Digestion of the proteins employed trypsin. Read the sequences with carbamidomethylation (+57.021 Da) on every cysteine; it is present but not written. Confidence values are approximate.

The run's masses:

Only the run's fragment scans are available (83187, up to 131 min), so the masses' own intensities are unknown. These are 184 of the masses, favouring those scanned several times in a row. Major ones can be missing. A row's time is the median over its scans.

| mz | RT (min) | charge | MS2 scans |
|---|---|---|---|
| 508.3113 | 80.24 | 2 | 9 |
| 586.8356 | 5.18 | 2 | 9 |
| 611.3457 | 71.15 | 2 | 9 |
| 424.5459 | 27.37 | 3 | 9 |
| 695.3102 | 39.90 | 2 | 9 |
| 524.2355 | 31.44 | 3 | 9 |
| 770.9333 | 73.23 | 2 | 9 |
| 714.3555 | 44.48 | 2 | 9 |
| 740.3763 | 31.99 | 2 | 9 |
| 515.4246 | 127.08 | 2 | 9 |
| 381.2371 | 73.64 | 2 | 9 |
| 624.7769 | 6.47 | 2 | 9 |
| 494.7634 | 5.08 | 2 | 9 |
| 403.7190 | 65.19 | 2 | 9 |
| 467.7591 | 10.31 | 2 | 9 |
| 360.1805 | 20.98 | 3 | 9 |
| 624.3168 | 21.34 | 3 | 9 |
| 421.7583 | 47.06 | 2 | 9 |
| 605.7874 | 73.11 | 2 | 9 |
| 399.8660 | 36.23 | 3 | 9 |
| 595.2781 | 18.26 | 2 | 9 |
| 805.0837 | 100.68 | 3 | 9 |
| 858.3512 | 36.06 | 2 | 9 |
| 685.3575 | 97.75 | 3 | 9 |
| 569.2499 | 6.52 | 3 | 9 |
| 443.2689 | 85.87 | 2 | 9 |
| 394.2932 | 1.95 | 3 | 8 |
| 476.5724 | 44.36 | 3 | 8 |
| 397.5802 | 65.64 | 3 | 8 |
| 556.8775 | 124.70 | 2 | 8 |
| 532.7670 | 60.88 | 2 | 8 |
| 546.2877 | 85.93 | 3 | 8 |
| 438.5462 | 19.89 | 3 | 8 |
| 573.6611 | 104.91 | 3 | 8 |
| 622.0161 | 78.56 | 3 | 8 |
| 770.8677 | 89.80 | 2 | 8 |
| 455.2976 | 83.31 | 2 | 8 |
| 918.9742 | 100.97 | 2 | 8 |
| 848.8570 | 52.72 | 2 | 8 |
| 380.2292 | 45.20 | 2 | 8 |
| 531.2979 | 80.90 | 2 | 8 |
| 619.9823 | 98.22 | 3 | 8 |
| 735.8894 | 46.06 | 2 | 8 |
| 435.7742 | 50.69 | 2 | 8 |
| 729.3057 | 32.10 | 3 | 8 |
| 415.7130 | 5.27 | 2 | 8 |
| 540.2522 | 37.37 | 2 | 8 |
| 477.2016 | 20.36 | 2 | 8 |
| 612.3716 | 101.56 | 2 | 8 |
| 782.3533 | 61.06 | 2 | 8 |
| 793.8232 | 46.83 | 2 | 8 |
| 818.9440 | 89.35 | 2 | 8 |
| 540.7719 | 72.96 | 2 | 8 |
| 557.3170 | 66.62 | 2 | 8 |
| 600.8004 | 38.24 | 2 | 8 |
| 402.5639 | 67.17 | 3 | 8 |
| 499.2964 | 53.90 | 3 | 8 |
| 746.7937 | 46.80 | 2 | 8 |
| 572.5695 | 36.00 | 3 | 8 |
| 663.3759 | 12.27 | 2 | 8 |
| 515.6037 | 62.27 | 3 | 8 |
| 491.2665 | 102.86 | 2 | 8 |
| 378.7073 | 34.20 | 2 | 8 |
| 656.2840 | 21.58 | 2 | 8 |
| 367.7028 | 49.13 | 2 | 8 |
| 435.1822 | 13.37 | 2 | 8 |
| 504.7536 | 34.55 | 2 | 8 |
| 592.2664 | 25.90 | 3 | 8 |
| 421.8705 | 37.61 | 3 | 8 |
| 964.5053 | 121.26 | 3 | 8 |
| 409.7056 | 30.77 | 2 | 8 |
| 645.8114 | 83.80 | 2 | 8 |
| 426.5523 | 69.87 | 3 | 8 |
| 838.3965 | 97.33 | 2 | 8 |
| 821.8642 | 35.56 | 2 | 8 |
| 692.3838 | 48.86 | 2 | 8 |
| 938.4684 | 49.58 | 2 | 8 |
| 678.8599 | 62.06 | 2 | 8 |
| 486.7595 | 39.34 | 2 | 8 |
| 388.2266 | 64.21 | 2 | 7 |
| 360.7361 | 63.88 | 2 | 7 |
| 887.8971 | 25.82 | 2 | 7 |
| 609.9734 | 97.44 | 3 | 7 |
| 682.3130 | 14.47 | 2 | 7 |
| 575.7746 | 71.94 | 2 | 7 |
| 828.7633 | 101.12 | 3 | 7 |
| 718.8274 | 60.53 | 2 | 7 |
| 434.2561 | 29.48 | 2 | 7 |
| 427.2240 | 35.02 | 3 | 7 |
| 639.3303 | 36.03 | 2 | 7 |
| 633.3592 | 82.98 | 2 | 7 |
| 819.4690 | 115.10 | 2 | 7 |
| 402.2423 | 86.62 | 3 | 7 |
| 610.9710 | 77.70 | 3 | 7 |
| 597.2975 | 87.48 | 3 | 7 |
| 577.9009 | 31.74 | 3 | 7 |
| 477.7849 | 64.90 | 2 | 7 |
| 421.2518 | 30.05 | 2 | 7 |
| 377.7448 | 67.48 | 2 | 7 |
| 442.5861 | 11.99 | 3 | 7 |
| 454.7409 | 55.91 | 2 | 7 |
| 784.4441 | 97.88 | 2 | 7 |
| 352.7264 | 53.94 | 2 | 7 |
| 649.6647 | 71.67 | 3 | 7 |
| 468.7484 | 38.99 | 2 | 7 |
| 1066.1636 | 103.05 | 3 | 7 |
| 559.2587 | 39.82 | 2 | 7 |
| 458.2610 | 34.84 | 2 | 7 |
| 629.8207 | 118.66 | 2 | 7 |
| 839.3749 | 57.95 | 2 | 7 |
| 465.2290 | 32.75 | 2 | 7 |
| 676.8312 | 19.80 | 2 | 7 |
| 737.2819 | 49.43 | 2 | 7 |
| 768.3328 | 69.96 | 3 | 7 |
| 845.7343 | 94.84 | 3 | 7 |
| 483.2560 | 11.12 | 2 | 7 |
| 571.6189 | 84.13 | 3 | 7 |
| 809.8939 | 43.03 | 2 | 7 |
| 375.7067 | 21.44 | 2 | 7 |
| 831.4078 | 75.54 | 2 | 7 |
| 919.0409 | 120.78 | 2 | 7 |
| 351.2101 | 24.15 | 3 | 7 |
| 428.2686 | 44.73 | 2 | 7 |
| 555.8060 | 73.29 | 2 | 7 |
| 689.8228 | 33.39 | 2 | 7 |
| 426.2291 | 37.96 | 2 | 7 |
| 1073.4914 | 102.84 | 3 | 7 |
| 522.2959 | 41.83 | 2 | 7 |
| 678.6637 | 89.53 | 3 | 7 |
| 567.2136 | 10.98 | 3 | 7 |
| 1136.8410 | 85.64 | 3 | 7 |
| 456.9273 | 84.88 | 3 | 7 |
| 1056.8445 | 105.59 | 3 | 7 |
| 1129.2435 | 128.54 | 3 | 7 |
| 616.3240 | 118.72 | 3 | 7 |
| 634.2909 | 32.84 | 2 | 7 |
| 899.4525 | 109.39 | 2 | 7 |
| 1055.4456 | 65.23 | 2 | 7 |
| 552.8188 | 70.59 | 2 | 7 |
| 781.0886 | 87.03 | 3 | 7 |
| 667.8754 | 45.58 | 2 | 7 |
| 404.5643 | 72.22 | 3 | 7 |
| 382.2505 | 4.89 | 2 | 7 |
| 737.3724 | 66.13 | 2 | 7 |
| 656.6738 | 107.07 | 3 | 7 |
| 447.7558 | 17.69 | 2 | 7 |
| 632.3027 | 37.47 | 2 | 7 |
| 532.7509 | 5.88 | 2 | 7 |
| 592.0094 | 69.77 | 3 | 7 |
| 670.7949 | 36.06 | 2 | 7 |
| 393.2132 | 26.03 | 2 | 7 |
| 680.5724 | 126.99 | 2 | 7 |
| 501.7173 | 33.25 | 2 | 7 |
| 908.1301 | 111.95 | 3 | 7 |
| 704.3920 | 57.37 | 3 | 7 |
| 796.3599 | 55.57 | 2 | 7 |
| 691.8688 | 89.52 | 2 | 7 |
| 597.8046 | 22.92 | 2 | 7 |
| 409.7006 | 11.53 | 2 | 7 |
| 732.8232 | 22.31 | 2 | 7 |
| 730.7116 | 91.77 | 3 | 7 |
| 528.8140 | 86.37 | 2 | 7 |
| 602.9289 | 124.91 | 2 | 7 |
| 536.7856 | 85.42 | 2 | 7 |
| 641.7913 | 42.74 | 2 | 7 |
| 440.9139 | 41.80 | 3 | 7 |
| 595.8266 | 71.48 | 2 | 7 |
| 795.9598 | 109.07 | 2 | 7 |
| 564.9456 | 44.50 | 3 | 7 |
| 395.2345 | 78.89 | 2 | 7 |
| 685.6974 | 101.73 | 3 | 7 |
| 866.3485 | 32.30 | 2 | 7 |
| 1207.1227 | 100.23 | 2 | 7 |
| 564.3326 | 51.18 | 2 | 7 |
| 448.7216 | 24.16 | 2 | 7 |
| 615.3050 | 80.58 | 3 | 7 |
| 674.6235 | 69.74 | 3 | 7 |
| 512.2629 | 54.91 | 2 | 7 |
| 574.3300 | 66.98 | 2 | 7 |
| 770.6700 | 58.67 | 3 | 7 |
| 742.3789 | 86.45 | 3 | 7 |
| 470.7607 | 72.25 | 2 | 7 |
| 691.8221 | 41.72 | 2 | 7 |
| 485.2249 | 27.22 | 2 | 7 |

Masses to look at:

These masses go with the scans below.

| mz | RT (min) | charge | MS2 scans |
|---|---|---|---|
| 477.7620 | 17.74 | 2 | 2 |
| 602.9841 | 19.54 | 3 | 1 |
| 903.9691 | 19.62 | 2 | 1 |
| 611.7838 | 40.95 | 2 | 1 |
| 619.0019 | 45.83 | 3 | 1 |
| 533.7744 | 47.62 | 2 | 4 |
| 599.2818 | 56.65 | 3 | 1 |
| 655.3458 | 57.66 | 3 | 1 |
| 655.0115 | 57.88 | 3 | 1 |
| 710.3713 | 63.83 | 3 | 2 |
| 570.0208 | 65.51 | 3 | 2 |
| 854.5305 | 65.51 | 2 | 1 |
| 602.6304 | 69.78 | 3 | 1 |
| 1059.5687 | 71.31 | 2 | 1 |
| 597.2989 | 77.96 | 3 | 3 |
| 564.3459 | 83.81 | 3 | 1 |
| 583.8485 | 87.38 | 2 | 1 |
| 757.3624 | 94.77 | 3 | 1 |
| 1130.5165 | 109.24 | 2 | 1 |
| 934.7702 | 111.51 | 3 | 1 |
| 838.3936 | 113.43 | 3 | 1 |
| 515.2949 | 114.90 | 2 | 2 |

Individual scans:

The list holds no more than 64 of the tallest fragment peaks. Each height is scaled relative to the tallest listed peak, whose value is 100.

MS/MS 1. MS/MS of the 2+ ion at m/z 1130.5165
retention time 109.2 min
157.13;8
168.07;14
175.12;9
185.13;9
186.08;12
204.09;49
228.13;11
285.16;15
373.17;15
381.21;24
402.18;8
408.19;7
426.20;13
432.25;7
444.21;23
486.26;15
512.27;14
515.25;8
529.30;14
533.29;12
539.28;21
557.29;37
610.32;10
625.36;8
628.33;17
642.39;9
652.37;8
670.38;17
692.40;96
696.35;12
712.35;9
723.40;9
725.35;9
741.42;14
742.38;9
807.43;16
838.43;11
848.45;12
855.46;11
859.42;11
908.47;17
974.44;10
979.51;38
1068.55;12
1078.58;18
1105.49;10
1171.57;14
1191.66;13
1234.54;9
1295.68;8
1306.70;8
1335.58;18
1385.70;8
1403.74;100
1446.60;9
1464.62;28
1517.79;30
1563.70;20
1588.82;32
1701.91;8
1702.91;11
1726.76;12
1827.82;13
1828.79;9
First choice: INGFTFVETQ(deam)M(ox)DYYTGEVK via the M+1 peak
Reliability: good
Peaks accounted for:
157.13;8 [none]
168.07;14 [none]
175.12;9 [none]
185.13;9 [none]
186.08;12 [none]
204.09;49 [none]
228.13;11 [b2]
285.16;15 [b3]
373.17;15 [none]
381.21;24 [none]
402.18;8 [none]
408.19;7 [none]
426.20;13 [none]
432.25;7 [y4]
444.21;23 [none]
486.26;15 [none]
512.27;14 [none]
515.25;8 [b5-H2O]
529.30;14 [none]
533.29;12 [y5]
539.28;21 [none]
557.29;37 [none]
610.32;10 [none]
625.36;8 [none]
628.33;17 [none]
642.39;9 [none]
652.37;8 [none]
670.38;17 [none]
692.40;96 [none]
696.35;12 [y6]
712.35;9 [none]
723.40;9 [none]
725.35;9 [none]
741.42;14 [none]
742.38;9 [none]
807.43;16 [none]
838.43;11 [none]
848.45;12 [none]
855.46;11 [none]
859.42;11 [y7]
908.47;17 [none]
974.44;10 [y8]
979.51;38 [none]
1068.55;12 [none]
1078.58;18 [none]
1105.49;10 [none]
1171.57;14 [none]
1191.66;13 [none]
1234.54;9 [none]
1295.68;8 [none]
1306.70;8 [none]
1335.58;18 [none]
1385.70;8 [none]
1403.74;100 [none]
1446.60;9 [none]
1464.62;28 [none]
1517.79;30 [none]
1563.70;20 [none]
1588.82;32 [none]
1701.91;8 [none]
1702.91;11 [none]
1726.76;12 [b14]
1827.82;13 [y15]
1828.79;9 [none]

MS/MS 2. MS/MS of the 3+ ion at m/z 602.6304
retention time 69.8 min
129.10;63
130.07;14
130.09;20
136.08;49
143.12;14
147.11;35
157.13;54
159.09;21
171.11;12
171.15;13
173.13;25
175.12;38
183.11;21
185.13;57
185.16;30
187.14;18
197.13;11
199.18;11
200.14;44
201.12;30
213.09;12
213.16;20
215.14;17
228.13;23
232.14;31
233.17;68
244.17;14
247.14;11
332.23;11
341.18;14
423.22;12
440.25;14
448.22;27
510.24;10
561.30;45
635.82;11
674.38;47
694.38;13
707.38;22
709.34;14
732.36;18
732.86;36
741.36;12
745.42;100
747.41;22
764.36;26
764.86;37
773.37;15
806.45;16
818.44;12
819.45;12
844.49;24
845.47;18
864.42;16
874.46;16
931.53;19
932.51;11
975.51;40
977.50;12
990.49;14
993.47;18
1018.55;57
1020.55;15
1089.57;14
First choice: FIQM(ox)YSDVVM(ox)EVGKK
Reliability: firm
Peaks accounted for:
129.10;63 [y1-H2O]
130.07;14 [none]
130.09;20 [y1-NH3]
136.08;49 [imm. Y]
143.12;14 [none]
147.11;35 [y1]
157.13;54 [none]
159.09;21 [none]
171.11;12 [none]
171.15;13 [none]
173.13;25 [none]
175.12;38 [none]
183.11;21 [none]
185.13;57 [none]
185.16;30 [none]
187.14;18 [none]
197.13;11 [none]
199.18;11 [none]
200.14;44 [none]
201.12;30 [none]
213.09;12 [none]
213.16;20 [none]
215.14;17 [none]
228.13;23 [none]
232.14;31 [none]
233.17;68 [a2]
244.17;14 [none]
247.14;11 [none]
332.23;11 [y3]
341.18;14 [none]
423.22;12 [none]
440.25;14 [none]
448.22;27 [none]
510.24;10 [none]
561.30;45 [none]
635.82;11 [y11++]
674.38;47 [none]
694.38;13 [none]
707.38;22 [y6]
709.34;14 [y12++]
732.36;18 [none]
732.86;36 [none]
741.36;12 [none]
745.42;100 [none]
747.41;22 [none]
764.36;26 [y13-H2O++]
764.86;37 [y13-NH3++]
773.37;15 [y13++]
806.45;16 [y7]
818.44;12 [none]
819.45;12 [none]
844.49;24 [none]
845.47;18 [none]
864.42;16 [none]
874.46;16 [none]
931.53;19 [none]
932.51;11 [none]
975.51;40 [none]
977.50;12 [none]
990.49;14 [none]
993.47;18 [none]
1018.55;57 [none]
1020.55;15 [y9]
1089.57;14 [y10-H2O]

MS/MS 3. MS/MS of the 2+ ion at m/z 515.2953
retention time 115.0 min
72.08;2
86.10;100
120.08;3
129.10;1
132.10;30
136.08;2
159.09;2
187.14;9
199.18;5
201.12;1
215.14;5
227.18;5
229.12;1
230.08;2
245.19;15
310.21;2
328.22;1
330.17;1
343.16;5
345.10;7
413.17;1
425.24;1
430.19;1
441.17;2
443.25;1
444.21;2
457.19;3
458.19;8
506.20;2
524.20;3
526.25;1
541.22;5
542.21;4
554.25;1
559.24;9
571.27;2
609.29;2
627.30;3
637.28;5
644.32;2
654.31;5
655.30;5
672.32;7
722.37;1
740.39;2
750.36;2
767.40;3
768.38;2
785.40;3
First choice: TLDNDILLI
Reliability: firm
Peaks accounted for:
72.08;2 [none]
86.10;100 [imm. L/I]
120.08;3 [none]
129.10;1 [none]
132.10;30 [y1]
136.08;2 [none]
159.09;2 [none]
187.14;9 [a2]
199.18;5 [none]
201.12;1 [LD-CO internal]
215.14;5 [b2]
227.18;5 [y2-H2O]
229.12;1 [LD internal]
230.08;2 [DN internal]
245.19;15 [y2]
310.21;2 [none]
328.22;1 [none]
330.17;1 [b3]
343.16;5 [LDN internal]
345.10;7 [DND internal]
413.17;1 [none]
425.24;1 [none]
430.19;1 [none]
441.17;2 [none]
443.25;1 [none]
444.21;2 [b4]
457.19;3 [none]
458.19;8 [LDND internal]
506.20;2 [none]
524.20;3 [none]
526.25;1 [none]
541.22;5 [b5-H2O]
542.21;4 [b5-NH3]
554.25;1 [none]
559.24;9 [b5]
571.27;2 [none]
609.29;2 [none]
627.30;3 [none]
637.28;5 [none]
644.32;2 [a6]
654.31;5 [b6-H2O]
655.30;5 [b6-NH3]
672.32;7 [b6]
722.37;1 [none]
740.39;2 [none]
750.36;2 [none]
767.40;3 [b7-H2O]
768.38;2 [b7-NH3]
785.40;3 [b7]

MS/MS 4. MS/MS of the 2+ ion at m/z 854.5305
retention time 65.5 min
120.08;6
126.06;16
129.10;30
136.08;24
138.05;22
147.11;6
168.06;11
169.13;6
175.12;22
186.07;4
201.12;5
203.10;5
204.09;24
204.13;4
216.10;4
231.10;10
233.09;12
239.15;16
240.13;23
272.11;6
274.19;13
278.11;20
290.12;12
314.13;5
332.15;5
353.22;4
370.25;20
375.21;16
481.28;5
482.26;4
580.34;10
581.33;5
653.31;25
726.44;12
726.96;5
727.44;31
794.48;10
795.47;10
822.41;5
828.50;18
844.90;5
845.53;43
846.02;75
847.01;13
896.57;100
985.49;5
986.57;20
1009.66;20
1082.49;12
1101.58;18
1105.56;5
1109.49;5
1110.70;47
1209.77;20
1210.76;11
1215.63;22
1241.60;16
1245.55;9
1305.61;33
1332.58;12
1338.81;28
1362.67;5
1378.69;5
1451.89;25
First choice: QKIEVTIPVKGNIIR
Reliability: firm
Peaks accounted for:
120.08;6 [none]
126.06;16 [none]
129.10;30 [none]
136.08;24 [none]
138.05;22 [none]
147.11;6 [none]
168.06;11 [none]
169.13;6 [none]
175.12;22 [y1]
186.07;4 [none]
201.12;5 [VT internal]
203.10;5 [none]
204.09;24 [none]
204.13;4 [none]
216.10;4 [none]
231.10;10 [none]
233.09;12 [none]
239.15;16 [b2-H2O]
240.13;23 [b2-NH3]
272.11;6 [none]
274.19;13 [none]
278.11;20 [none]
290.12;12 [none]
314.13;5 [none]
332.15;5 [none]
353.22;4 [b3-NH3]
370.25;20 [b3]
375.21;16 [none]
481.28;5 [b4-H2O]
482.26;4 [b4-NH3]
580.34;10 [b5-H2O]
581.33;5 [b5-NH3]
653.31;25 [none]
726.44;12 [y13++]
726.96;5 [none]
727.44;31 [none]
794.48;10 [b7-H2O]
795.47;10 [b7-NH3]
822.41;5 [none]
828.50;18 [none]
844.90;5 [none]
845.53;43 [none]
846.02;75 [parent-NH3++]
847.01;13 [none]
896.57;100 [y8]
985.49;5 [none]
986.57;20 [none]
1009.66;20 [y9]
1082.49;12 [none]
1101.58;18 [none]
1105.56;5 [none]
1109.49;5 [none]
1110.70;47 [y10]
1209.77;20 [y11]
1210.76;11 [none]
1215.63;22 [none]
1241.60;16 [none]
1245.55;9 [none]
1305.61;33 [none]
1332.58;12 [none]
1338.81;28 [y12]
1362.67;5 [none]
1378.69;5 [none]
1451.89;25 [y13]
Probable co-eluting peptide: TETYNDGTTPLQTIR [z=2] - 231.10 b2, 332.15 b3, 727.44 y6, 986.57 y9, 1215.63 y11, 1378.69 y12

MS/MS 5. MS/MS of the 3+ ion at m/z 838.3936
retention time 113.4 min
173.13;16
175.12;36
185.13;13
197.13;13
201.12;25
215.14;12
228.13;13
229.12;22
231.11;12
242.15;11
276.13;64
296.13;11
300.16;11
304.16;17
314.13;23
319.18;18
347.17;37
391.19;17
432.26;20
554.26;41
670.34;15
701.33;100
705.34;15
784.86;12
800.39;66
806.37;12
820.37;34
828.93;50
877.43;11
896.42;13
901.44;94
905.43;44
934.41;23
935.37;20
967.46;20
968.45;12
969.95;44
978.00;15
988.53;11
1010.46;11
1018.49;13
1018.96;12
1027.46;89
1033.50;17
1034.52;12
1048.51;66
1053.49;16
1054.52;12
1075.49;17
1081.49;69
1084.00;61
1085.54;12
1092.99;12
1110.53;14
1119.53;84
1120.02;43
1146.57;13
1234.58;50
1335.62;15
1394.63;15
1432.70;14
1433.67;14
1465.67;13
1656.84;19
First choice: unidentified

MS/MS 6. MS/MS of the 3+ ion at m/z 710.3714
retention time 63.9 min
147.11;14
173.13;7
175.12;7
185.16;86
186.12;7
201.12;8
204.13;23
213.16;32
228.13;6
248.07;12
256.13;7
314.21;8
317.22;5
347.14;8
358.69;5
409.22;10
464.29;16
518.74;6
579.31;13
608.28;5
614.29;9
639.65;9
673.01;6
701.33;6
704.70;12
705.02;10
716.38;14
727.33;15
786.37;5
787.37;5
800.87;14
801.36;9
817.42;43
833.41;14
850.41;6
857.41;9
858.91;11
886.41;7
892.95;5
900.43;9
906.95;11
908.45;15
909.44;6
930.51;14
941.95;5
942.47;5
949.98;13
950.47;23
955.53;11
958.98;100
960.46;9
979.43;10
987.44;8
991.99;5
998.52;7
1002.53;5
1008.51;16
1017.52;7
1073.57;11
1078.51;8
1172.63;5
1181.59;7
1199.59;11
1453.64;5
First choice: LVTVARDENNSITHDFIGK
Reliability: firm
Peaks accounted for:
147.11;14 [y1]
173.13;7 [VT-CO internal]
175.12;7 [none]
185.16;86 [a2]
186.12;7 [y2-H2O]
201.12;8 [VT internal]
204.13;23 [y2]
213.16;32 [b2]
228.13;6 [none]
248.07;12 [none]
256.13;7 [none]
314.21;8 [b3]
317.22;5 [y3]
347.14;8 [none]
358.69;5 [y6++]
409.22;10 [y7++]
464.29;16 [y4]
518.74;6 [none]
579.31;13 [y5]
608.28;5 [none]
614.29;9 [none]
639.65;9 [none]
673.01;6 [none]
701.33;6 [none]
704.70;12 [parent-NH3+++]
705.02;10 [none]
716.38;14 [y6]
727.33;15 [none]
786.37;5 [none]
787.37;5 [none]
800.87;14 [none]
801.36;9 [none]
817.42;43 [y7]
833.41;14 [b15++]
850.41;6 [y15-NH3++]
857.41;9 [none]
858.91;11 [y15++]
886.41;7 [none]
892.95;5 [none]
900.43;9 [none]
906.95;11 [b16++]
908.45;15 [y16++]
909.44;6 [none]
930.51;14 [y8]
941.95;5 [none]
942.47;5 [none]
949.98;13 [y17-H2O++]
950.47;23 [y17-NH3++]
955.53;11 [none]
958.98;100 [y17++]
960.46;9 [none]
979.43;10 [none]
987.44;8 [none]
991.99;5 [b18++]
998.52;7 [b9]
1002.53;5 [none]
1008.51;16 [y18++]
1017.52;7 [y9]
1073.57;11 [none]
1078.51;8 [none]
1172.63;5 [none]
1181.59;7 [b11-H2O]
1199.59;11 [b11]
1453.64;5 [none]

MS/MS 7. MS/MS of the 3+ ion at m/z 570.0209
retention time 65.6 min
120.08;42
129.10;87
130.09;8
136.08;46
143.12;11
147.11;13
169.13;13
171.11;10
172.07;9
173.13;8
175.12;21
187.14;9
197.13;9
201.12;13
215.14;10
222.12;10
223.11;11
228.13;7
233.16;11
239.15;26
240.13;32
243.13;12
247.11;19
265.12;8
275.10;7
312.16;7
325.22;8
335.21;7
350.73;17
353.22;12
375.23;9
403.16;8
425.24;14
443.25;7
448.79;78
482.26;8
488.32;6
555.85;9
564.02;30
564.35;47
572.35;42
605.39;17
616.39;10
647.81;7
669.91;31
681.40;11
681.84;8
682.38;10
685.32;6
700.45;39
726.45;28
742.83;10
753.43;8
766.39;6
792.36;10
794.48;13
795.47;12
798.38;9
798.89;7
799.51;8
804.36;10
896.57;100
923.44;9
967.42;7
Same neutral mass as scan 4, in a different charge state and at about the same time. Shared peaks include scan 4's y1, y8 and y13++.
First choice: QKIEVTIPVKGNIIR
Reliability: firm
Peaks accounted for:
120.08;42 [b2-H2O++]
129.10;87 [none]
130.09;8 [none]
136.08;46 [none]
143.12;11 [none]
147.11;13 [none]
169.13;13 [PV-CO internal]
171.11;10 [none]
172.07;9 [GN internal]
173.13;8 [VT-CO internal]
175.12;21 [y1]
187.14;9 [TI-CO internal]
197.13;9 [PV internal]
201.12;13 [VT internal]
215.14;10 [TI internal]
222.12;10 [none]
223.11;11 [none]
228.13;7 [NI internal]
233.16;11 [none]
239.15;26 [b2-H2O]
240.13;32 [b2-NH3]
243.13;12 [IE internal]
247.11;19 [none]
265.12;8 [none]
275.10;7 [none]
312.16;7 [none]
325.22;8 [PVK internal]
335.21;7 [none]
350.73;17 [y6++]
353.22;12 [b3-NH3]
375.23;9 [none]
403.16;8 [none]
425.24;14 [none]
443.25;7 [IEVT internal]
448.79;78 [y8++]
482.26;8 [b4-NH3]
488.32;6 [none]
555.85;9 [y10++]
564.02;30 [parent-H2O+++]
564.35;47 [parent-NH3+++]
572.35;42 [y5]
605.39;17 [y11++]
616.39;10 [none]
647.81;7 [none]
669.91;31 [y12++]
681.40;11 [b6-H2O]
681.84;8 [none]
682.38;10 [b6-NH3]
685.32;6 [none]
700.45;39 [y6]
726.45;28 [y13++]
742.83;10 [none]
753.43;8 [none]
766.39;6 [none]
792.36;10 [none]
794.48;13 [b7-H2O]
795.47;12 [none]
798.38;9 [none]
798.89;7 [none]
799.51;8 [y7]
804.36;10 [none]
896.57;100 [y8]
923.44;9 [none]
967.42;7 [none]

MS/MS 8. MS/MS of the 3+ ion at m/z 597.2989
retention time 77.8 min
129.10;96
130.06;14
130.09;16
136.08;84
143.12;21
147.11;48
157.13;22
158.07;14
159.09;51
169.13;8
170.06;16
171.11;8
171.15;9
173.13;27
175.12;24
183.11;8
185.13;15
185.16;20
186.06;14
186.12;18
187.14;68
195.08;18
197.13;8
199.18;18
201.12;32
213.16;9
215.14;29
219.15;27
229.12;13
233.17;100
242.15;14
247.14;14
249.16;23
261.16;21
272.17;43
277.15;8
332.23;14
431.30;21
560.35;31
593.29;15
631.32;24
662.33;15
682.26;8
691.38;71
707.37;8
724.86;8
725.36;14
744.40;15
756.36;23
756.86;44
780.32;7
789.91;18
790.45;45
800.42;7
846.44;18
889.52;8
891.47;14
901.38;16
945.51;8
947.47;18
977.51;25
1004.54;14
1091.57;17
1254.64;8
Relative to scan 2, the neutral mass is about 15.99 Da lighter. Recurring here: that scan's y1 and y3. Moved by the same mass: that scan's y6 to 691.38, y7 to 790.45, y9 to 1004.54.
First choice: FIQM(ox)YSDVVMEVGKK
Reliability: firm
Peaks accounted for:
129.10;96 [y1-H2O]
130.06;14 [none]
130.09;16 [y1-NH3]
136.08;84 [imm. Y]
143.12;21 [none]
147.11;48 [y1]
157.13;22 [none]
158.07;14 [none]
159.09;51 [none]
169.13;8 [none]
170.06;16 [none]
171.11;8 [none]
171.15;9 [none]
173.13;27 [none]
175.12;24 [none]
183.11;8 [none]
185.13;15 [none]
185.16;20 [none]
186.06;14 [none]
186.12;18 [none]
187.14;68 [none]
195.08;18 [none]
197.13;8 [none]
199.18;18 [none]
201.12;32 [none]
213.16;9 [none]
215.14;29 [none]
219.15;27 [none]
229.12;13 [none]
233.17;100 [a2]
242.15;14 [none]
247.14;14 [none]
249.16;23 [none]
261.16;21 [b2]
272.17;43 [none]
277.15;8 [none]
332.23;14 [y3]
431.30;21 [y4]
560.35;31 [y5]
593.29;15 [none]
631.32;24 [none]
662.33;15 [none]
682.26;8 [none]
691.38;71 [y6]
707.37;8 [none]
724.86;8 [none]
725.36;14 [none]
744.40;15 [none]
756.36;23 [y13-H2O++]
756.86;44 [y13-NH3++]
780.32;7 [none]
789.91;18 [none]
790.45;45 [y7]
800.42;7 [none]
846.44;18 [none]
889.52;8 [y8]
891.47;14 [none]
901.38;16 [b7]
945.51;8 [none]
947.47;18 [none]
977.51;25 [none]
1004.54;14 [y9]
1091.57;17 [y10]
1254.64;8 [y11]

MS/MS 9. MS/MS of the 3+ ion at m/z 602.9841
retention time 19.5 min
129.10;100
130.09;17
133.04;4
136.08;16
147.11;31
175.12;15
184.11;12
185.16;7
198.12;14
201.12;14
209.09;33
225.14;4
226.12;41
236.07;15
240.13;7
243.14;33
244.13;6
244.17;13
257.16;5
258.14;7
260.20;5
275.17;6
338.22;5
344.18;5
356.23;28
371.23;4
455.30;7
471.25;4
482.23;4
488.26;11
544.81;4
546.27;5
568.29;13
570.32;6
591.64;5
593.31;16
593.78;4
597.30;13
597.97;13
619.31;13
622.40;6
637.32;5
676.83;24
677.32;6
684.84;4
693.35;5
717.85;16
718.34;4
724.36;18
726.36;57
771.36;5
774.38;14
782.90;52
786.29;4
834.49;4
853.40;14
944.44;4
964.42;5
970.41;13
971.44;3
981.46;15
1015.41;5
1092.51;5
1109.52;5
First choice: NKIVDKQQESTNFQK
Reliability: firm
Peaks accounted for:
129.10;100 [y1-H2O]
130.09;17 [y1-NH3]
133.04;4 [none]
136.08;16 [none]
147.11;31 [y1]
175.12;15 [none]
184.11;12 [none]
185.16;7 [none]
198.12;14 [none]
201.12;14 [none]
209.09;33 [none]
225.14;4 [b2-H2O]
226.12;41 [b2-NH3]
236.07;15 [none]
240.13;7 [none]
243.14;33 [b2]
244.13;6 [DK internal]
244.17;13 [none]
257.16;5 [y2-H2O]
258.14;7 [y2-NH3]
260.20;5 [none]
275.17;6 [y2]
338.22;5 [b3-H2O]
344.18;5 [none]
356.23;28 [b3]
371.23;4 [none]
455.30;7 [b4]
471.25;4 [VDKQ internal]
482.23;4 [y8-H2O++]
488.26;11 [none]
544.81;4 [none]
546.27;5 [none]
568.29;13 [none]
570.32;6 [b5]
591.64;5 [none]
593.31;16 [none]
593.78;4 [none]
597.30;13 [parent-NH3+++]
597.97;13 [none]
619.31;13 [y10++]
622.40;6 [none]
637.32;5 [none]
676.83;24 [y11++]
677.32;6 [none]
684.84;4 [b12-NH3++]
693.35;5 [b12++]
717.85;16 [y12-NH3++]
718.34;4 [none]
724.36;18 [y6]
726.36;57 [y12++]
771.36;5 [none]
774.38;14 [y13-NH3++]
782.90;52 [y13++]
786.29;4 [none]
834.49;4 [none]
853.40;14 [y7]
944.44;4 [none]
964.42;5 [none]
970.41;13 [none]
971.44;3 [none]
981.46;15 [y8]
1015.41;5 [none]
1092.51;5 [none]
1109.52;5 [y9]

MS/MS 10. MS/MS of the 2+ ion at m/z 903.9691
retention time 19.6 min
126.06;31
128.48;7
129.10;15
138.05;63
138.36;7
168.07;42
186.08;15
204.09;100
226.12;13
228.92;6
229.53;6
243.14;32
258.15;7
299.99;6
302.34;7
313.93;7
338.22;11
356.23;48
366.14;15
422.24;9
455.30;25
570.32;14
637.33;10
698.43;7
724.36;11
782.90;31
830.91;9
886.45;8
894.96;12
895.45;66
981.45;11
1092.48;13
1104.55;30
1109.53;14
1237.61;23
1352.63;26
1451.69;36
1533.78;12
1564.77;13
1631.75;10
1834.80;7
Same neutral mass as scan 9, in a different charge state and at about the same time. The peaks in common include scan 9's b2, b3, b4, b5, y6, y8, y9 and y13++.
First choice: NKIVDKQQESTNFQK
Reliability: firm
Peaks accounted for:
126.06;31 [none]
128.48;7 [none]
129.10;15 [y1-H2O]
138.05;63 [none]
138.36;7 [none]
168.07;42 [none]
186.08;15 [none]
204.09;100 [none]
226.12;13 [b2-NH3]
228.92;6 [none]
229.53;6 [none]
243.14;32 [b2]
258.15;7 [y2-NH3]
299.99;6 [none]
302.34;7 [none]
313.93;7 [none]
338.22;11 [b3-H2O]
356.23;48 [b3]
366.14;15 [none]
422.24;9 [y3]
455.30;25 [b4]
570.32;14 [b5]
637.33;10 [y5]
698.43;7 [none]
724.36;11 [y6]
782.90;31 [y13++]
830.91;9 [b14++]
886.45;8 [none]
894.96;12 [parent-H2O++]
895.45;66 [parent-NH3++]
981.45;11 [y8]
1092.48;13 [y9-NH3]
1104.55;30 [none]
1109.53;14 [y9]
1237.61;23 [y10]
1352.63;26 [y11]
1451.69;36 [y12]
1533.78;12 [none]
1564.77;13 [y13]
1631.75;10 [none]
1834.80;7 [none]

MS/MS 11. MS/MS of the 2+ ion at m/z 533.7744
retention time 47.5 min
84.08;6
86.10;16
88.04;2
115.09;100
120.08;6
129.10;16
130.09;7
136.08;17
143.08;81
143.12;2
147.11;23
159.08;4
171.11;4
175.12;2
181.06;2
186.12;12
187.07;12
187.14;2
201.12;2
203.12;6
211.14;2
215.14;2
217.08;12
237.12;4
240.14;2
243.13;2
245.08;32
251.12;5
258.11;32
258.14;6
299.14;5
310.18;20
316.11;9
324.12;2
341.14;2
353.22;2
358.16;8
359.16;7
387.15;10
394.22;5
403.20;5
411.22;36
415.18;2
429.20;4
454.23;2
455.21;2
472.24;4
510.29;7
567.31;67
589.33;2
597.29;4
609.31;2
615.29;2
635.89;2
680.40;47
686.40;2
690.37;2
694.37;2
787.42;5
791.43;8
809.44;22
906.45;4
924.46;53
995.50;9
First choice: AADELGVTYK
Reliability: firm
Peaks accounted for:
84.08;6 [imm. K-NH3]
86.10;16 [imm. L/I]
88.04;2 [imm. D]
115.09;100 [a2]
120.08;6 [none]
129.10;16 [y1-H2O]
130.09;7 [y1-NH3]
136.08;17 [imm. Y]
143.08;81 [b2]
143.12;2 [LG-CO internal]
147.11;23 [y1]
159.08;4 [AD-CO internal]
171.11;4 [LG internal]
175.12;2 [none]
181.06;2 [none]
186.12;12 [none]
187.07;12 [AD internal]
187.14;2 [none]
201.12;2 [VT internal]
203.12;6 [none]
211.14;2 [none]
215.14;2 [EL-CO internal]
217.08;12 [DE-CO internal]
237.12;4 [none]
240.14;2 [GVT-H2O internal]
243.13;2 [EL internal]
245.08;32 [DE internal]
251.12;5 [none]
258.11;32 [b3]
258.14;6 [GVT internal]
299.14;5 [none]
310.18;20 [y2]
316.11;9 [ADE internal]
324.12;2 [none]
341.14;2 [none]
353.22;2 [none]
358.16;8 [DEL internal]
359.16;7 [a4]
387.15;10 [b4]
394.22;5 [none]
403.20;5 [none]
411.22;36 [y3]
415.18;2 [DELG internal]
429.20;4 [ADEL internal]
454.23;2 [y8-NH3++]
455.21;2 [none]
472.24;4 [none]
510.29;7 [y4]
567.31;67 [y5]
589.33;2 [none]
597.29;4 [none]
609.31;2 [none]
615.29;2 [none]
635.89;2 [none]
680.40;47 [y6]
686.40;2 [none]
690.37;2 [none]
694.37;2 [none]
787.42;5 [none]
791.43;8 [y7-H2O]
809.44;22 [y7]
906.45;4 [y8-H2O]
924.46;53 [y8]
995.50;9 [y9]

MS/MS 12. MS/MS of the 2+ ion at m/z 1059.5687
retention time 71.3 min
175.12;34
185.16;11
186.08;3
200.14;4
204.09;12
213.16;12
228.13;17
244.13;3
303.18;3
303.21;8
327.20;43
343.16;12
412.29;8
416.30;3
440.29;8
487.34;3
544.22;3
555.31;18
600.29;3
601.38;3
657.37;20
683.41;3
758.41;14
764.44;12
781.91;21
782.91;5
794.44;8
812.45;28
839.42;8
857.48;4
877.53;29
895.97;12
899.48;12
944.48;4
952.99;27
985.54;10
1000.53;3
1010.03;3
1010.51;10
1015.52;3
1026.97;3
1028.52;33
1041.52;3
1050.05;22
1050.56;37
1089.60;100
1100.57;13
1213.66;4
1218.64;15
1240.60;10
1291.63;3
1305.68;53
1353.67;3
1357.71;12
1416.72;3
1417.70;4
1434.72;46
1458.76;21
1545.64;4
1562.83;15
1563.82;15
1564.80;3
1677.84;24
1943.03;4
First choice: unknown

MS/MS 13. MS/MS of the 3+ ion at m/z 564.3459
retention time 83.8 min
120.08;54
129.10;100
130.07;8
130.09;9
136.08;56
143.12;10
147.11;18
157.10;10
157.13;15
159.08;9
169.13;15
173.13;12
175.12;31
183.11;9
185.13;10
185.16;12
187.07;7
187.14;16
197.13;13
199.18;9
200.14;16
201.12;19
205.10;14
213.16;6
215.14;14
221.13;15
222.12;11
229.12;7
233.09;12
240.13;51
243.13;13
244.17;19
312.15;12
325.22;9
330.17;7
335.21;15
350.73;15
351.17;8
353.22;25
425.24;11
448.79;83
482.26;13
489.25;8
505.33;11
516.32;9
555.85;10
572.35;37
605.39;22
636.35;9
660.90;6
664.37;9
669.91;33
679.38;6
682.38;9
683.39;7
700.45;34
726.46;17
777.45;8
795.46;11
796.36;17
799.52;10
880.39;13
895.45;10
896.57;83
Compared with scan 7, the neutral mass is about 17.02 Da lighter. Shared peaks include that scan's y6++, y7, y8, y8++, y10++, y11++, y12++ and y13++.
First choice: (pyro)-QKIEVTIPVKGNIIR
Reliability: firm
Peaks accounted for:
120.08;54 [none]
129.10;100 [none]
130.07;8 [none]
130.09;9 [none]
136.08;56 [none]
143.12;10 [none]
147.11;18 [none]
157.10;10 [none]
157.13;15 [none]
159.08;9 [none]
169.13;15 [PV-CO internal]
173.13;12 [VT-CO internal]
175.12;31 [y1]
183.11;9 [VT-H2O internal]
185.13;10 [none]
185.16;12 [none]
187.07;7 [none]
187.14;16 [TI-CO internal]
197.13;13 [PV internal]
199.18;9 [none]
200.14;16 [none]
201.12;19 [VT internal]
205.10;14 [none]
213.16;6 [none]
215.14;14 [TI internal]
221.13;15 [none]
222.12;11 [b2-H2O]
229.12;7 [EV internal]
233.09;12 [none]
240.13;51 [b2]
243.13;13 [IE internal]
244.17;19 [none]
312.15;12 [EVT-H2O internal]
325.22;9 [a3]
330.17;7 [EVT internal]
335.21;15 [b3-H2O]
350.73;15 [y6++]
351.17;8 [none]
353.22;25 [b3]
425.24;11 [none]
448.79;83 [y8++]
482.26;13 [b4]
489.25;8 [none]
505.33;11 [y9++]
516.32;9 [none]
555.85;10 [y10++]
572.35;37 [y5]
605.39;22 [y11++]
636.35;9 [none]
660.90;6 [y12-H2O++]
664.37;9 [b6-H2O]
669.91;33 [y12++]
679.38;6 [none]
682.38;9 [b6]
683.39;7 [none]
700.45;34 [y6]
726.46;17 [y13++]
777.45;8 [b7-H2O]
795.46;11 [b7]
796.36;17 [none]
799.52;10 [y7]
880.39;13 [none]
895.45;10 [none]
896.57;83 [y8]

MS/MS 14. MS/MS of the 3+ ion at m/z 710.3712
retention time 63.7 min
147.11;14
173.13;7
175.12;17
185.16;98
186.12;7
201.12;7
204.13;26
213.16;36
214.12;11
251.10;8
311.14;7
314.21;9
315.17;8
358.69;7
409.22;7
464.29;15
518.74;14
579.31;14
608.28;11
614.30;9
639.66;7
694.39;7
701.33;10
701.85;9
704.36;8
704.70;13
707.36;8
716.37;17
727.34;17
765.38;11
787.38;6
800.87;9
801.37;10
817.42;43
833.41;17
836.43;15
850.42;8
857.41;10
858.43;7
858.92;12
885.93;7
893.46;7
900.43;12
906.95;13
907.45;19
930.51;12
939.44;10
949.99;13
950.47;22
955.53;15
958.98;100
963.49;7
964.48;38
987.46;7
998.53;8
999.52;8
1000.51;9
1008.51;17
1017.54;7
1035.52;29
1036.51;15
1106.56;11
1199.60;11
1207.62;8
Same precursor as scan 6 and at about the same time. The peaks in common include that scan's y6++, y7, y7++, y8, y9, y15++, y17++ and y18++.
First choice: LVTVARDENNSITHDFIGK
Reliability: firm
Peaks accounted for:
147.11;14 [y1]
173.13;7 [VT-CO internal]
175.12;17 [none]
185.16;98 [a2]
186.12;7 [y2-H2O]
201.12;7 [VT internal]
204.13;26 [y2]
213.16;36 [b2]
214.12;11 [none]
251.10;8 [none]
311.14;7 [none]
314.21;9 [b3]
315.17;8 [NSI internal]
358.69;7 [y6++]
409.22;7 [y7++]
464.29;15 [y4]
518.74;14 [none]
579.31;14 [y5]
608.28;11 [none]
614.30;9 [none]
639.66;7 [y17+++]
694.39;7 [none]
701.33;10 [none]
701.85;9 [none]
704.36;8 [parent-H2O+++]
704.70;13 [parent-NH3+++]
707.36;8 [none]
716.37;17 [y6]
727.34;17 [none]
765.38;11 [none]
787.38;6 [none]
800.87;9 [none]
801.37;10 [none]
817.42;43 [y7]
833.41;17 [b15++]
836.43;15 [none]
850.42;8 [y15-NH3++]
857.41;10 [none]
858.43;7 [none]
858.92;12 [y15++]
885.93;7 [none]
893.46;7 [none]
900.43;12 [none]
906.95;13 [b16++]
907.45;19 [b16++ 13C]
930.51;12 [y8]
939.44;10 [none]
949.99;13 [y17-H2O++]
950.47;22 [y17-NH3++]
955.53;15 [none]
958.98;100 [y17++]
963.49;7 [b17++]
964.48;38 [none]
987.46;7 [none]
998.53;8 [b9]
999.52;8 [y9-H2O]
1000.51;9 [y9-NH3]
1008.51;17 [y18++]
1017.54;7 [y9]
1035.52;29 [none]
1036.51;15 [none]
1106.56;11 [none]
1199.60;11 [b11]
1207.62;8 [none]

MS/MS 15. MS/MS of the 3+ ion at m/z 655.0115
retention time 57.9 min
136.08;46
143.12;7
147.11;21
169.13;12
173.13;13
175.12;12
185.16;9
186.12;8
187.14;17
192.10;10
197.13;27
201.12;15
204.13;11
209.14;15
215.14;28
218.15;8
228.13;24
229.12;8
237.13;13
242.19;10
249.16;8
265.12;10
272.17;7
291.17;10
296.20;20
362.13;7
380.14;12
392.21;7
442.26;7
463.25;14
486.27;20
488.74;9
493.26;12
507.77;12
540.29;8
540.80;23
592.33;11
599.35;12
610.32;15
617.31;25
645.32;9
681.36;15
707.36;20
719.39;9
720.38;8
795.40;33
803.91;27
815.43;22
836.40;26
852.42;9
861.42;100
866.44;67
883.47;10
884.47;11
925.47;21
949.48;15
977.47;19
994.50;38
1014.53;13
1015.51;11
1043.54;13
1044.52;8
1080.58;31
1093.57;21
First choice: LKDGDRVVMIEDVTTSGK
Reliability: firm
Peaks accounted for:
136.08;46 [none]
143.12;7 [none]
147.11;21 [y1]
169.13;12 [none]
173.13;13 [none]
175.12;12 [none]
185.16;9 [none]
186.12;8 [y2-H2O]
187.14;17 [none]
192.10;10 [none]
197.13;27 [none]
201.12;15 [none]
204.13;11 [y2]
209.14;15 [none]
215.14;28 [none]
218.15;8 [none]
228.13;24 [none]
229.12;8 [none]
237.13;13 [none]
242.19;10 [b2]
249.16;8 [none]
265.12;10 [none]
272.17;7 [none]
291.17;10 [y3]
296.20;20 [none]
362.13;7 [none]
380.14;12 [none]
392.21;7 [y4]
442.26;7 [b8++]
463.25;14 [none]
486.27;20 [none]
488.74;9 [none]
493.26;12 [y5]
507.77;12 [b9++]
540.29;8 [none]
540.80;23 [none]
592.33;11 [y6]
599.35;12 [none]
610.32;15 [none]
617.31;25 [y17+++]
645.32;9 [none]
681.36;15 [none]
707.36;20 [y7]
719.39;9 [none]
720.38;8 [none]
795.40;33 [y15-NH3++]
803.91;27 [y15++]
815.43;22 [none]
836.40;26 [y8]
852.42;9 [y16-H2O++]
861.42;100 [y16++]
866.44;67 [none]
883.47;10 [none]
884.47;11 [none]
925.47;21 [y17++]
949.48;15 [y9]
977.47;19 [none]
994.50;38 [none]
1014.53;13 [b9]
1015.51;11 [none]
1043.54;13 [none]
1044.52;8 [none]
1080.58;31 [none]
1093.57;21 [none]
Probable co-eluting peptide: LTVQANAFSASAK [z=2] - 215.14 b2, 218.15 y2, 463.25 y5, 610.32 y6, 866.44 y9, 994.50 y10, 1093.57 y11

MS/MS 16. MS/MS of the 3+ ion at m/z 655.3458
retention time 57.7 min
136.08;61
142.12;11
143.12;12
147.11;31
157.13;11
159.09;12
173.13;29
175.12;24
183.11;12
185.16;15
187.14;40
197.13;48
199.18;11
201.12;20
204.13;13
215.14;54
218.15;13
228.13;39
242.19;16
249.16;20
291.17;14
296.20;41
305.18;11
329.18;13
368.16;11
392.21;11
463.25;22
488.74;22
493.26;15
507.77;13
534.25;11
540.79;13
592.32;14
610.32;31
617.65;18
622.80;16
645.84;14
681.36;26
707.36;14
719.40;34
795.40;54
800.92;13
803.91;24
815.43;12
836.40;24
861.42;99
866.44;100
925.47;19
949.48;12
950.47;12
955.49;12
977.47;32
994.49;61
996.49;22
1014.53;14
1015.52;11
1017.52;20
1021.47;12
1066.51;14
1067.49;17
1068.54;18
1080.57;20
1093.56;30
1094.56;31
First choice: LKDGDRVVMIEDVTTSGK via the M+1 peak
Reliability: firm
Peaks accounted for:
136.08;61 [none]
142.12;11 [none]
143.12;12 [none]
147.11;31 [y1]
157.13;11 [none]
159.09;12 [none]
173.13;29 [none]
175.12;24 [none]
183.11;12 [none]
185.16;15 [none]
187.14;40 [none]
197.13;48 [none]
199.18;11 [none]
201.12;20 [none]
204.13;13 [y2]
215.14;54 [none]
218.15;13 [none]
228.13;39 [none]
242.19;16 [b2]
249.16;20 [none]
291.17;14 [y3]
296.20;41 [none]
305.18;11 [none]
329.18;13 [none]
368.16;11 [none]
392.21;11 [y4]
463.25;22 [none]
488.74;22 [none]
493.26;15 [y5]
507.77;13 [b9++]
534.25;11 [none]
540.79;13 [none]
592.32;14 [y6]
610.32;31 [none]
617.65;18 [none]
622.80;16 [none]
645.84;14 [none]
681.36;26 [none]
707.36;14 [y7]
719.40;34 [none]
795.40;54 [y15-NH3++]
800.92;13 [none]
803.91;24 [y15++]
815.43;12 [none]
836.40;24 [y8]
861.42;99 [y16++]
866.44;100 [none]
925.47;19 [y17++]
949.48;12 [y9]
950.47;12 [none]
955.49;12 [none]
977.47;32 [none]
994.49;61 [none]
996.49;22 [none]
1014.53;14 [b9]
1015.52;11 [none]
1017.52;20 [none]
1021.47;12 [none]
1066.51;14 [none]
1067.49;17 [none]
1068.54;18 [none]
1080.57;20 [none]
1093.56;30 [none]
1094.56;31 [none]

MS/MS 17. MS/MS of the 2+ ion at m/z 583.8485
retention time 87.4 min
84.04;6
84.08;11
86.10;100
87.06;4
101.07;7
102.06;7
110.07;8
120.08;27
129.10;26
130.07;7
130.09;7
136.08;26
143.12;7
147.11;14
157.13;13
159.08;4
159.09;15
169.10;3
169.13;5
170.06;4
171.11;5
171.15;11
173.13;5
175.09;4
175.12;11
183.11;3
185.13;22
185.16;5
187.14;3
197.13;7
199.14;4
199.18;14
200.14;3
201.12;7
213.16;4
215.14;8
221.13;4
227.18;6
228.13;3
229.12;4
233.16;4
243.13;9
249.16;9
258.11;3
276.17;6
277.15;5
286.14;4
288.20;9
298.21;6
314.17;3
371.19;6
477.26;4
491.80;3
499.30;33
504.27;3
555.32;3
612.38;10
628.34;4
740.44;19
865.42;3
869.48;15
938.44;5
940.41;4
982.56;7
First choice: LALEQIPNLR
Reliability: firm
Peaks accounted for:
84.04;6 [imm. E-H2O]
84.08;11 [none]
86.10;100 [imm. L/I]
87.06;4 [imm. N]
101.07;7 [imm. Q]
102.06;7 [imm. E]
110.07;8 [none]
120.08;27 [none]
129.10;26 [none]
130.07;7 [none]
130.09;7 [none]
136.08;26 [none]
143.12;7 [none]
147.11;14 [none]
157.13;13 [a2]
159.08;4 [none]
159.09;15 [none]
169.10;3 [none]
169.13;5 [none]
170.06;4 [none]
171.11;5 [none]
171.15;11 [none]
173.13;5 [none]
175.09;4 [none]
175.12;11 [y1]
183.11;3 [none]
185.13;22 [b2]
185.16;5 [none]
187.14;3 [none]
197.13;7 [none]
199.14;4 [none]
199.18;14 [none]
200.14;3 [NL-CO internal]
201.12;7 [none]
213.16;4 [none]
215.14;8 [LE-CO internal]
221.13;4 [none]
227.18;6 [none]
228.13;3 [NL internal]
229.12;4 [none]
233.16;4 [none]
243.13;9 [LE internal]
249.16;9 [none]
258.11;3 [EQ internal]
276.17;6 [none]
277.15;5 [none]
286.14;4 [none]
288.20;9 [y2]
298.21;6 [b3]
314.17;3 [ALE internal]
371.19;6 [LEQ internal]
477.26;4 [none]
491.80;3 [none]
499.30;33 [y4]
504.27;3 [none]
555.32;3 [b5]
612.38;10 [y5]
628.34;4 [none]
740.44;19 [y6]
865.42;3 [none]
869.48;15 [y7]
938.44;5 [none]
940.41;4 [none]
982.56;7 [y8]

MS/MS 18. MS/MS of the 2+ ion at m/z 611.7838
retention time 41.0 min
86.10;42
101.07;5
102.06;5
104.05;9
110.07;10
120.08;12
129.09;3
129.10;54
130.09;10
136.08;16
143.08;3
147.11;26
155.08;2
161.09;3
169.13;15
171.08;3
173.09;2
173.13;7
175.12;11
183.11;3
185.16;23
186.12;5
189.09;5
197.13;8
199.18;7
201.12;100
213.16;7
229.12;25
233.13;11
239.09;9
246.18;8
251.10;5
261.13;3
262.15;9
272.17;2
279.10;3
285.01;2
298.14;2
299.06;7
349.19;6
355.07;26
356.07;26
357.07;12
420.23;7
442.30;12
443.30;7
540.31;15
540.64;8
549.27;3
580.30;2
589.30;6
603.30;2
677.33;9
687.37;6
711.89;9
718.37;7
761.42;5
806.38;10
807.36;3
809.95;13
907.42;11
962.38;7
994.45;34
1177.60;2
First choice: DISTEQEAAMK
Reliability: firm
Peaks accounted for:
86.10;42 [imm. L/I]
101.07;5 [imm. Q]
102.06;5 [imm. E]
104.05;9 [imm. M]
110.07;10 [none]
120.08;12 [none]
129.09;3 [none]
129.10;54 [y1-H2O]
130.09;10 [y1-NH3]
136.08;16 [none]
143.08;3 [AA internal]
147.11;26 [y1]
155.08;2 [none]
161.09;3 [ST-CO internal]
169.13;15 [none]
171.08;3 [ST-H2O internal]
173.09;2 [none]
173.13;7 [none]
175.12;11 [none]
183.11;3 [none]
185.16;23 [none]
186.12;5 [none]
189.09;5 [ST internal]
197.13;8 [none]
199.18;7 [none]
201.12;100 [a2]
213.16;7 [none]
229.12;25 [b2]
233.13;11 [none]
239.09;9 [none]
246.18;8 [none]
251.10;5 [none]
261.13;3 [y2-NH3]
262.15;9 [none]
272.17;2 [none]
279.10;3 [none]
285.01;2 [none]
298.14;2 [b3-H2O]
299.06;7 [none]
349.19;6 [y3]
355.07;26 [none]
356.07;26 [none]
357.07;12 [none]
420.23;7 [y4]
442.30;12 [none]
443.30;7 [none]
540.31;15 [none]
540.64;8 [none]
549.27;3 [y5]
580.30;2 [none]
589.30;6 [none]
603.30;2 [none]
677.33;9 [y6]
687.37;6 [none]
711.89;9 [none]
718.37;7 [none]
761.42;5 [none]
806.38;10 [y7]
807.36;3 [none]
809.95;13 [none]
907.42;11 [y8]
962.38;7 [none]
994.45;34 [y9]
1177.60;2 [none]

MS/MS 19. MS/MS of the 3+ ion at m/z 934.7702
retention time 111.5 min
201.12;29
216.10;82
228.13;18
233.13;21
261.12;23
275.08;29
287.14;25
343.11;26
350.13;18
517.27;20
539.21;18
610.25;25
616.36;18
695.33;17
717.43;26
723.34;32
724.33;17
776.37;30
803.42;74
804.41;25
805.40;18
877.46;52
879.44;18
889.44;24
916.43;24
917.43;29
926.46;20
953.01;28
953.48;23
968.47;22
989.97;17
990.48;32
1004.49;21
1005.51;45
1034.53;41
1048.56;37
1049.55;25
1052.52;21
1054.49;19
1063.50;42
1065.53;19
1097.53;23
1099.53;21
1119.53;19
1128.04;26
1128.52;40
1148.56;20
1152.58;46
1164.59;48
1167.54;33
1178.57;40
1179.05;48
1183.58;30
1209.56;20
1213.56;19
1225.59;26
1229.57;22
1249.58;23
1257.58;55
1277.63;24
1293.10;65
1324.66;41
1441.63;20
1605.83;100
First choice: unknown

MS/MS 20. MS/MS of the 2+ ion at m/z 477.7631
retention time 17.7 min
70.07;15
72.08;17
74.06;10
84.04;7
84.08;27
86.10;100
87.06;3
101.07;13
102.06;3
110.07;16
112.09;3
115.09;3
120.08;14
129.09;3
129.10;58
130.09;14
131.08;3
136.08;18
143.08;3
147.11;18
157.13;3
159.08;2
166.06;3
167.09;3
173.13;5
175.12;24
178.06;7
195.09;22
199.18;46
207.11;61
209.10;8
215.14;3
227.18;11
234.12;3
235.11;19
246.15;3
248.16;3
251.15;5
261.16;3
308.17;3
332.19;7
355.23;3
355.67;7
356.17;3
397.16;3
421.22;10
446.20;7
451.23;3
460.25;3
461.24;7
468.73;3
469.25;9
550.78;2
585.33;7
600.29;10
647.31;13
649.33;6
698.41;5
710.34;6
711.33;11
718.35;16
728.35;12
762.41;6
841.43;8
First choice: ILQMHANK
Reliability: firm
Peaks accounted for:
70.07;15 [none]
72.08;17 [none]
74.06;10 [none]
84.04;7 [imm. Q-NH3]
84.08;27 [imm. K-NH3]
86.10;100 [imm. L/I]
87.06;3 [imm. N]
101.07;13 [imm. Q]
102.06;3 [none]
110.07;16 [imm. H]
112.09;3 [none]
115.09;3 [none]
120.08;14 [none]
129.09;3 [none]
129.10;58 [y1-H2O]
130.09;14 [y1-NH3]
131.08;3 [none]
136.08;18 [none]
143.08;3 [none]
147.11;18 [y1]
157.13;3 [none]
159.08;2 [none]
166.06;3 [none]
167.09;3 [none]
173.13;5 [none]
175.12;24 [none]
178.06;7 [none]
195.09;22 [none]
199.18;46 [a2]
207.11;61 [none]
209.10;8 [none]
215.14;3 [none]
227.18;11 [b2]
234.12;3 [none]
235.11;19 [none]
246.15;3 [none]
248.16;3 [none]
251.15;5 [none]
261.16;3 [y2]
308.17;3 [none]
332.19;7 [y3]
355.23;3 [b3]
355.67;7 [none]
356.17;3 [y6-NH3++]
397.16;3 [QMH internal]
421.22;10 [y7++]
446.20;7 [none]
451.23;3 [none]
460.25;3 [none]
461.24;7 [none]
468.73;3 [none]
469.25;9 [y4]
550.78;2 [none]
585.33;7 [none]
600.29;10 [y5]
647.31;13 [none]
649.33;6 [none]
698.41;5 [none]
710.34;6 [none]
711.33;11 [y6-NH3]
718.35;16 [none]
728.35;12 [y6]
762.41;6 [none]
841.43;8 [y7]

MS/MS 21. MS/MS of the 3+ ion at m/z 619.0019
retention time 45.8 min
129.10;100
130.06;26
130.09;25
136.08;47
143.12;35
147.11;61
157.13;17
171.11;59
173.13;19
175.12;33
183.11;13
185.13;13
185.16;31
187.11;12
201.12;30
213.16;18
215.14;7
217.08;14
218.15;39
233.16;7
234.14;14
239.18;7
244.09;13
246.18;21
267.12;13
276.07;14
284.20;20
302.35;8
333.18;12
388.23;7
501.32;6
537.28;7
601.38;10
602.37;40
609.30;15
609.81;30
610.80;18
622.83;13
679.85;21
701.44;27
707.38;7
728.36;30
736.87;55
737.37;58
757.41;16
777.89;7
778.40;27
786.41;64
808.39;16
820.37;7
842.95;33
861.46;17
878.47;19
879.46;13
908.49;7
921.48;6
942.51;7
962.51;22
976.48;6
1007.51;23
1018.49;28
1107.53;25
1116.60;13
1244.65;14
First choice: VAIVNNGAEEEKGNALVK
Reliability: firm
Peaks accounted for:
129.10;100 [y1-H2O]
130.06;26 [none]
130.09;25 [y1-NH3]
136.08;47 [none]
143.12;35 [a2]
147.11;61 [y1]
157.13;17 [none]
171.11;59 [b2]
173.13;19 [none]
175.12;33 [none]
183.11;13 [none]
185.13;13 [none]
185.16;31 [none]
187.11;12 [none]
201.12;30 [none]
213.16;18 [none]
215.14;7 [none]
217.08;14 [none]
218.15;39 [none]
233.16;7 [none]
234.14;14 [none]
239.18;7 [none]
244.09;13 [none]
246.18;21 [y2]
267.12;13 [none]
276.07;14 [none]
284.20;20 [b3]
302.35;8 [none]
333.18;12 [none]
388.23;7 [none]
501.32;6 [none]
537.28;7 [none]
601.38;10 [y6]
602.37;40 [none]
609.30;15 [none]
609.81;30 [none]
610.80;18 [none]
622.83;13 [y12++]
679.85;21 [y13++]
701.44;27 [none]
707.38;7 [none]
728.36;30 [y14-NH3++]
736.87;55 [y14++]
737.37;58 [y14++ 13C]
757.41;16 [none]
777.89;7 [y15-NH3++]
778.40;27 [none]
786.41;64 [y15++]
808.39;16 [none]
820.37;7 [none]
842.95;33 [y16++]
861.46;17 [none]
878.47;19 [y17++]
879.46;13 [none]
908.49;7 [none]
921.48;6 [none]
942.51;7 [none]
962.51;22 [none]
976.48;6 [none]
1007.51;23 [none]
1018.49;28 [none]
1107.53;25 [none]
1116.60;13 [y10]
1244.65;14 [y12]

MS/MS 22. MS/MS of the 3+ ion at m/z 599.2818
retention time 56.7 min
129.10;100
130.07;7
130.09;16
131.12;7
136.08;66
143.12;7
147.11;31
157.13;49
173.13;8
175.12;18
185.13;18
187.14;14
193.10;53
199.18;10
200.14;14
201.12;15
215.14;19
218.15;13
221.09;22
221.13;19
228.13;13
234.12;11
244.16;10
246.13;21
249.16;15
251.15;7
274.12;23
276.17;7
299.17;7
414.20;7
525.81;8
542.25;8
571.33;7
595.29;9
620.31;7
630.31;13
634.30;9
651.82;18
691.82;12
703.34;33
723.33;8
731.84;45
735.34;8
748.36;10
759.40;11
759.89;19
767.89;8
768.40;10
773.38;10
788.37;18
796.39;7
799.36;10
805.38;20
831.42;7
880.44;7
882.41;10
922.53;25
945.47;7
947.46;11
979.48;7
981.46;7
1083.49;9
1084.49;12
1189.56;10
First choice: GYICIEDNKPDCIAK
Reliability: firm
Peaks accounted for:
129.10;100 [y1-H2O]
130.07;7 [none]
130.09;16 [y1-NH3]
131.12;7 [none]
136.08;66 [imm. Y]
143.12;7 [none]
147.11;31 [y1]
157.13;49 [none]
173.13;8 [none]
175.12;18 [none]
185.13;18 [none]
187.14;14 [none]
193.10;53 [a2]
199.18;10 [none]
200.14;14 [y2-H2O]
201.12;15 [y2-NH3]
215.14;19 [none]
218.15;13 [y2]
221.09;22 [b2]
221.13;19 [none]
228.13;13 [none]
234.12;11 [none]
244.16;10 [none]
246.13;21 [none]
249.16;15 [none]
251.15;7 [none]
274.12;23 [none]
276.17;7 [none]
299.17;7 [none]
414.20;7 [none]
525.81;8 [none]
542.25;8 [none]
571.33;7 [none]
595.29;9 [y10++]
620.31;7 [none]
630.31;13 [none]
634.30;9 [none]
651.82;18 [y11++]
691.82;12 [none]
703.34;33 [y6]
723.33;8 [y12-NH3++]
731.84;45 [y12++]
735.34;8 [none]
748.36;10 [none]
759.40;11 [none]
759.89;19 [none]
767.89;8 [none]
768.40;10 [none]
773.38;10 [none]
788.37;18 [y13++]
796.39;7 [none]
799.36;10 [none]
805.38;20 [none]
831.42;7 [none]
880.44;7 [none]
882.41;10 [none]
922.53;25 [none]
945.47;7 [y8]
947.46;11 [none]
979.48;7 [none]
981.46;7 [none]
1083.49;9 [none]
1084.49;12 [none]
1189.56;10 [y10]

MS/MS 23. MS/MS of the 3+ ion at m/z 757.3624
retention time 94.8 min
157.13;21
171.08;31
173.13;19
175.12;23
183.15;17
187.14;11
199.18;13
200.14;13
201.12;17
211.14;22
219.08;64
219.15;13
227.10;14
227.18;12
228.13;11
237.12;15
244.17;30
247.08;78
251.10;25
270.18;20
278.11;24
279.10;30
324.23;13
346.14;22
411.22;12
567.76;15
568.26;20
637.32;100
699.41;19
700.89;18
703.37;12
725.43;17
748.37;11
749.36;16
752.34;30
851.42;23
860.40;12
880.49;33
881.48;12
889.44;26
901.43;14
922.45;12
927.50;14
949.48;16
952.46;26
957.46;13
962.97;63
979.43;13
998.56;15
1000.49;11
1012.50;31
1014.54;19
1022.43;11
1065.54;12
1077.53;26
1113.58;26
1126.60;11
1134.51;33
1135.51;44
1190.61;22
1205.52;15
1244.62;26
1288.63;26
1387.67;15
First choice: DMVFNDRTPELTVDPETYK
Reliability: firm
Peaks accounted for:
157.13;21 [none]
171.08;31 [none]
173.13;19 [none]
175.12;23 [none]
183.15;17 [none]
187.14;11 [none]
199.18;13 [none]
200.14;13 [none]
201.12;17 [none]
211.14;22 [none]
219.08;64 [a2]
219.15;13 [none]
227.10;14 [none]
227.18;12 [none]
228.13;11 [none]
237.12;15 [none]
244.17;30 [none]
247.08;78 [b2]
251.10;25 [none]
270.18;20 [none]
278.11;24 [none]
279.10;30 [none]
324.23;13 [none]
346.14;22 [b3]
411.22;12 [y3]
567.76;15 [none]
568.26;20 [none]
637.32;100 [y5]
699.41;19 [none]
700.89;18 [none]
703.37;12 [none]
725.43;17 [none]
748.37;11 [none]
749.36;16 [none]
752.34;30 [y6]
851.42;23 [y7]
860.40;12 [none]
880.49;33 [none]
881.48;12 [none]
889.44;26 [y15++]
901.43;14 [none]
922.45;12 [none]
927.50;14 [none]
949.48;16 [none]
952.46;26 [y8]
957.46;13 [none]
962.97;63 [y16++]
979.43;13 [b8]
998.56;15 [none]
1000.49;11 [none]
1012.50;31 [y17++]
1014.54;19 [none]
1022.43;11 [none]
1065.54;12 [y9]
1077.53;26 [none]
1113.58;26 [none]
1126.60;11 [none]
1134.51;33 [none]
1135.51;44 [none]
1190.61;22 [none]
1205.52;15 [b10]
1244.62;26 [none]
1288.63;26 [none]
1387.67;15 [none]

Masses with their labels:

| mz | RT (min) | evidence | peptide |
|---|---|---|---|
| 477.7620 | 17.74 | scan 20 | ILQMHANK |
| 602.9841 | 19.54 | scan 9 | NKIVDKQQESTNFQK |
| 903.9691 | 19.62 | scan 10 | NKIVDKQQESTNFQK |
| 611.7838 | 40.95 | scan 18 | DISTEQEAAMK |
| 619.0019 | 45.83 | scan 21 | VAIVNNGAEEEKGNALVK |
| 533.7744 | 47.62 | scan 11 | AADELGVTYK |
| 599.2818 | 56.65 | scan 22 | GYICIEDNKPDCIAK |
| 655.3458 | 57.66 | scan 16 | LKDGDRVVMIEDVTTSGK via the M+1 peak |
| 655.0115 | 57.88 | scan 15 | LKDGDRVVMIEDVTTSGK |
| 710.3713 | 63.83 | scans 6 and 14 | LVTVARDENNSITHDFIGK |
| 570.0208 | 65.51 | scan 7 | QKIEVTIPVKGNIIR |
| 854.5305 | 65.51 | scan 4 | QKIEVTIPVKGNIIR |
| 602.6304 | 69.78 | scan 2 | FIQM(ox)YSDVVM(ox)EVGKK |
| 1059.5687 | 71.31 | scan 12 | unknown |
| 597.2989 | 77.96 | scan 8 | FIQM(ox)YSDVVMEVGKK |
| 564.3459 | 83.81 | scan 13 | (pyro)-QKIEVTIPVKGNIIR |
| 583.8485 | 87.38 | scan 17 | LALEQIPNLR |
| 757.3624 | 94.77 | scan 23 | DMVFNDRTPELTVDPETYK |
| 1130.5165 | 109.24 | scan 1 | INGFTFVETQ(deam)M(ox)DYYTGEVK via the M+1 peak |
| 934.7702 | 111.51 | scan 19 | unknown |
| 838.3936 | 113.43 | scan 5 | unknown |
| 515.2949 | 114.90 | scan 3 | TLDNDILLI |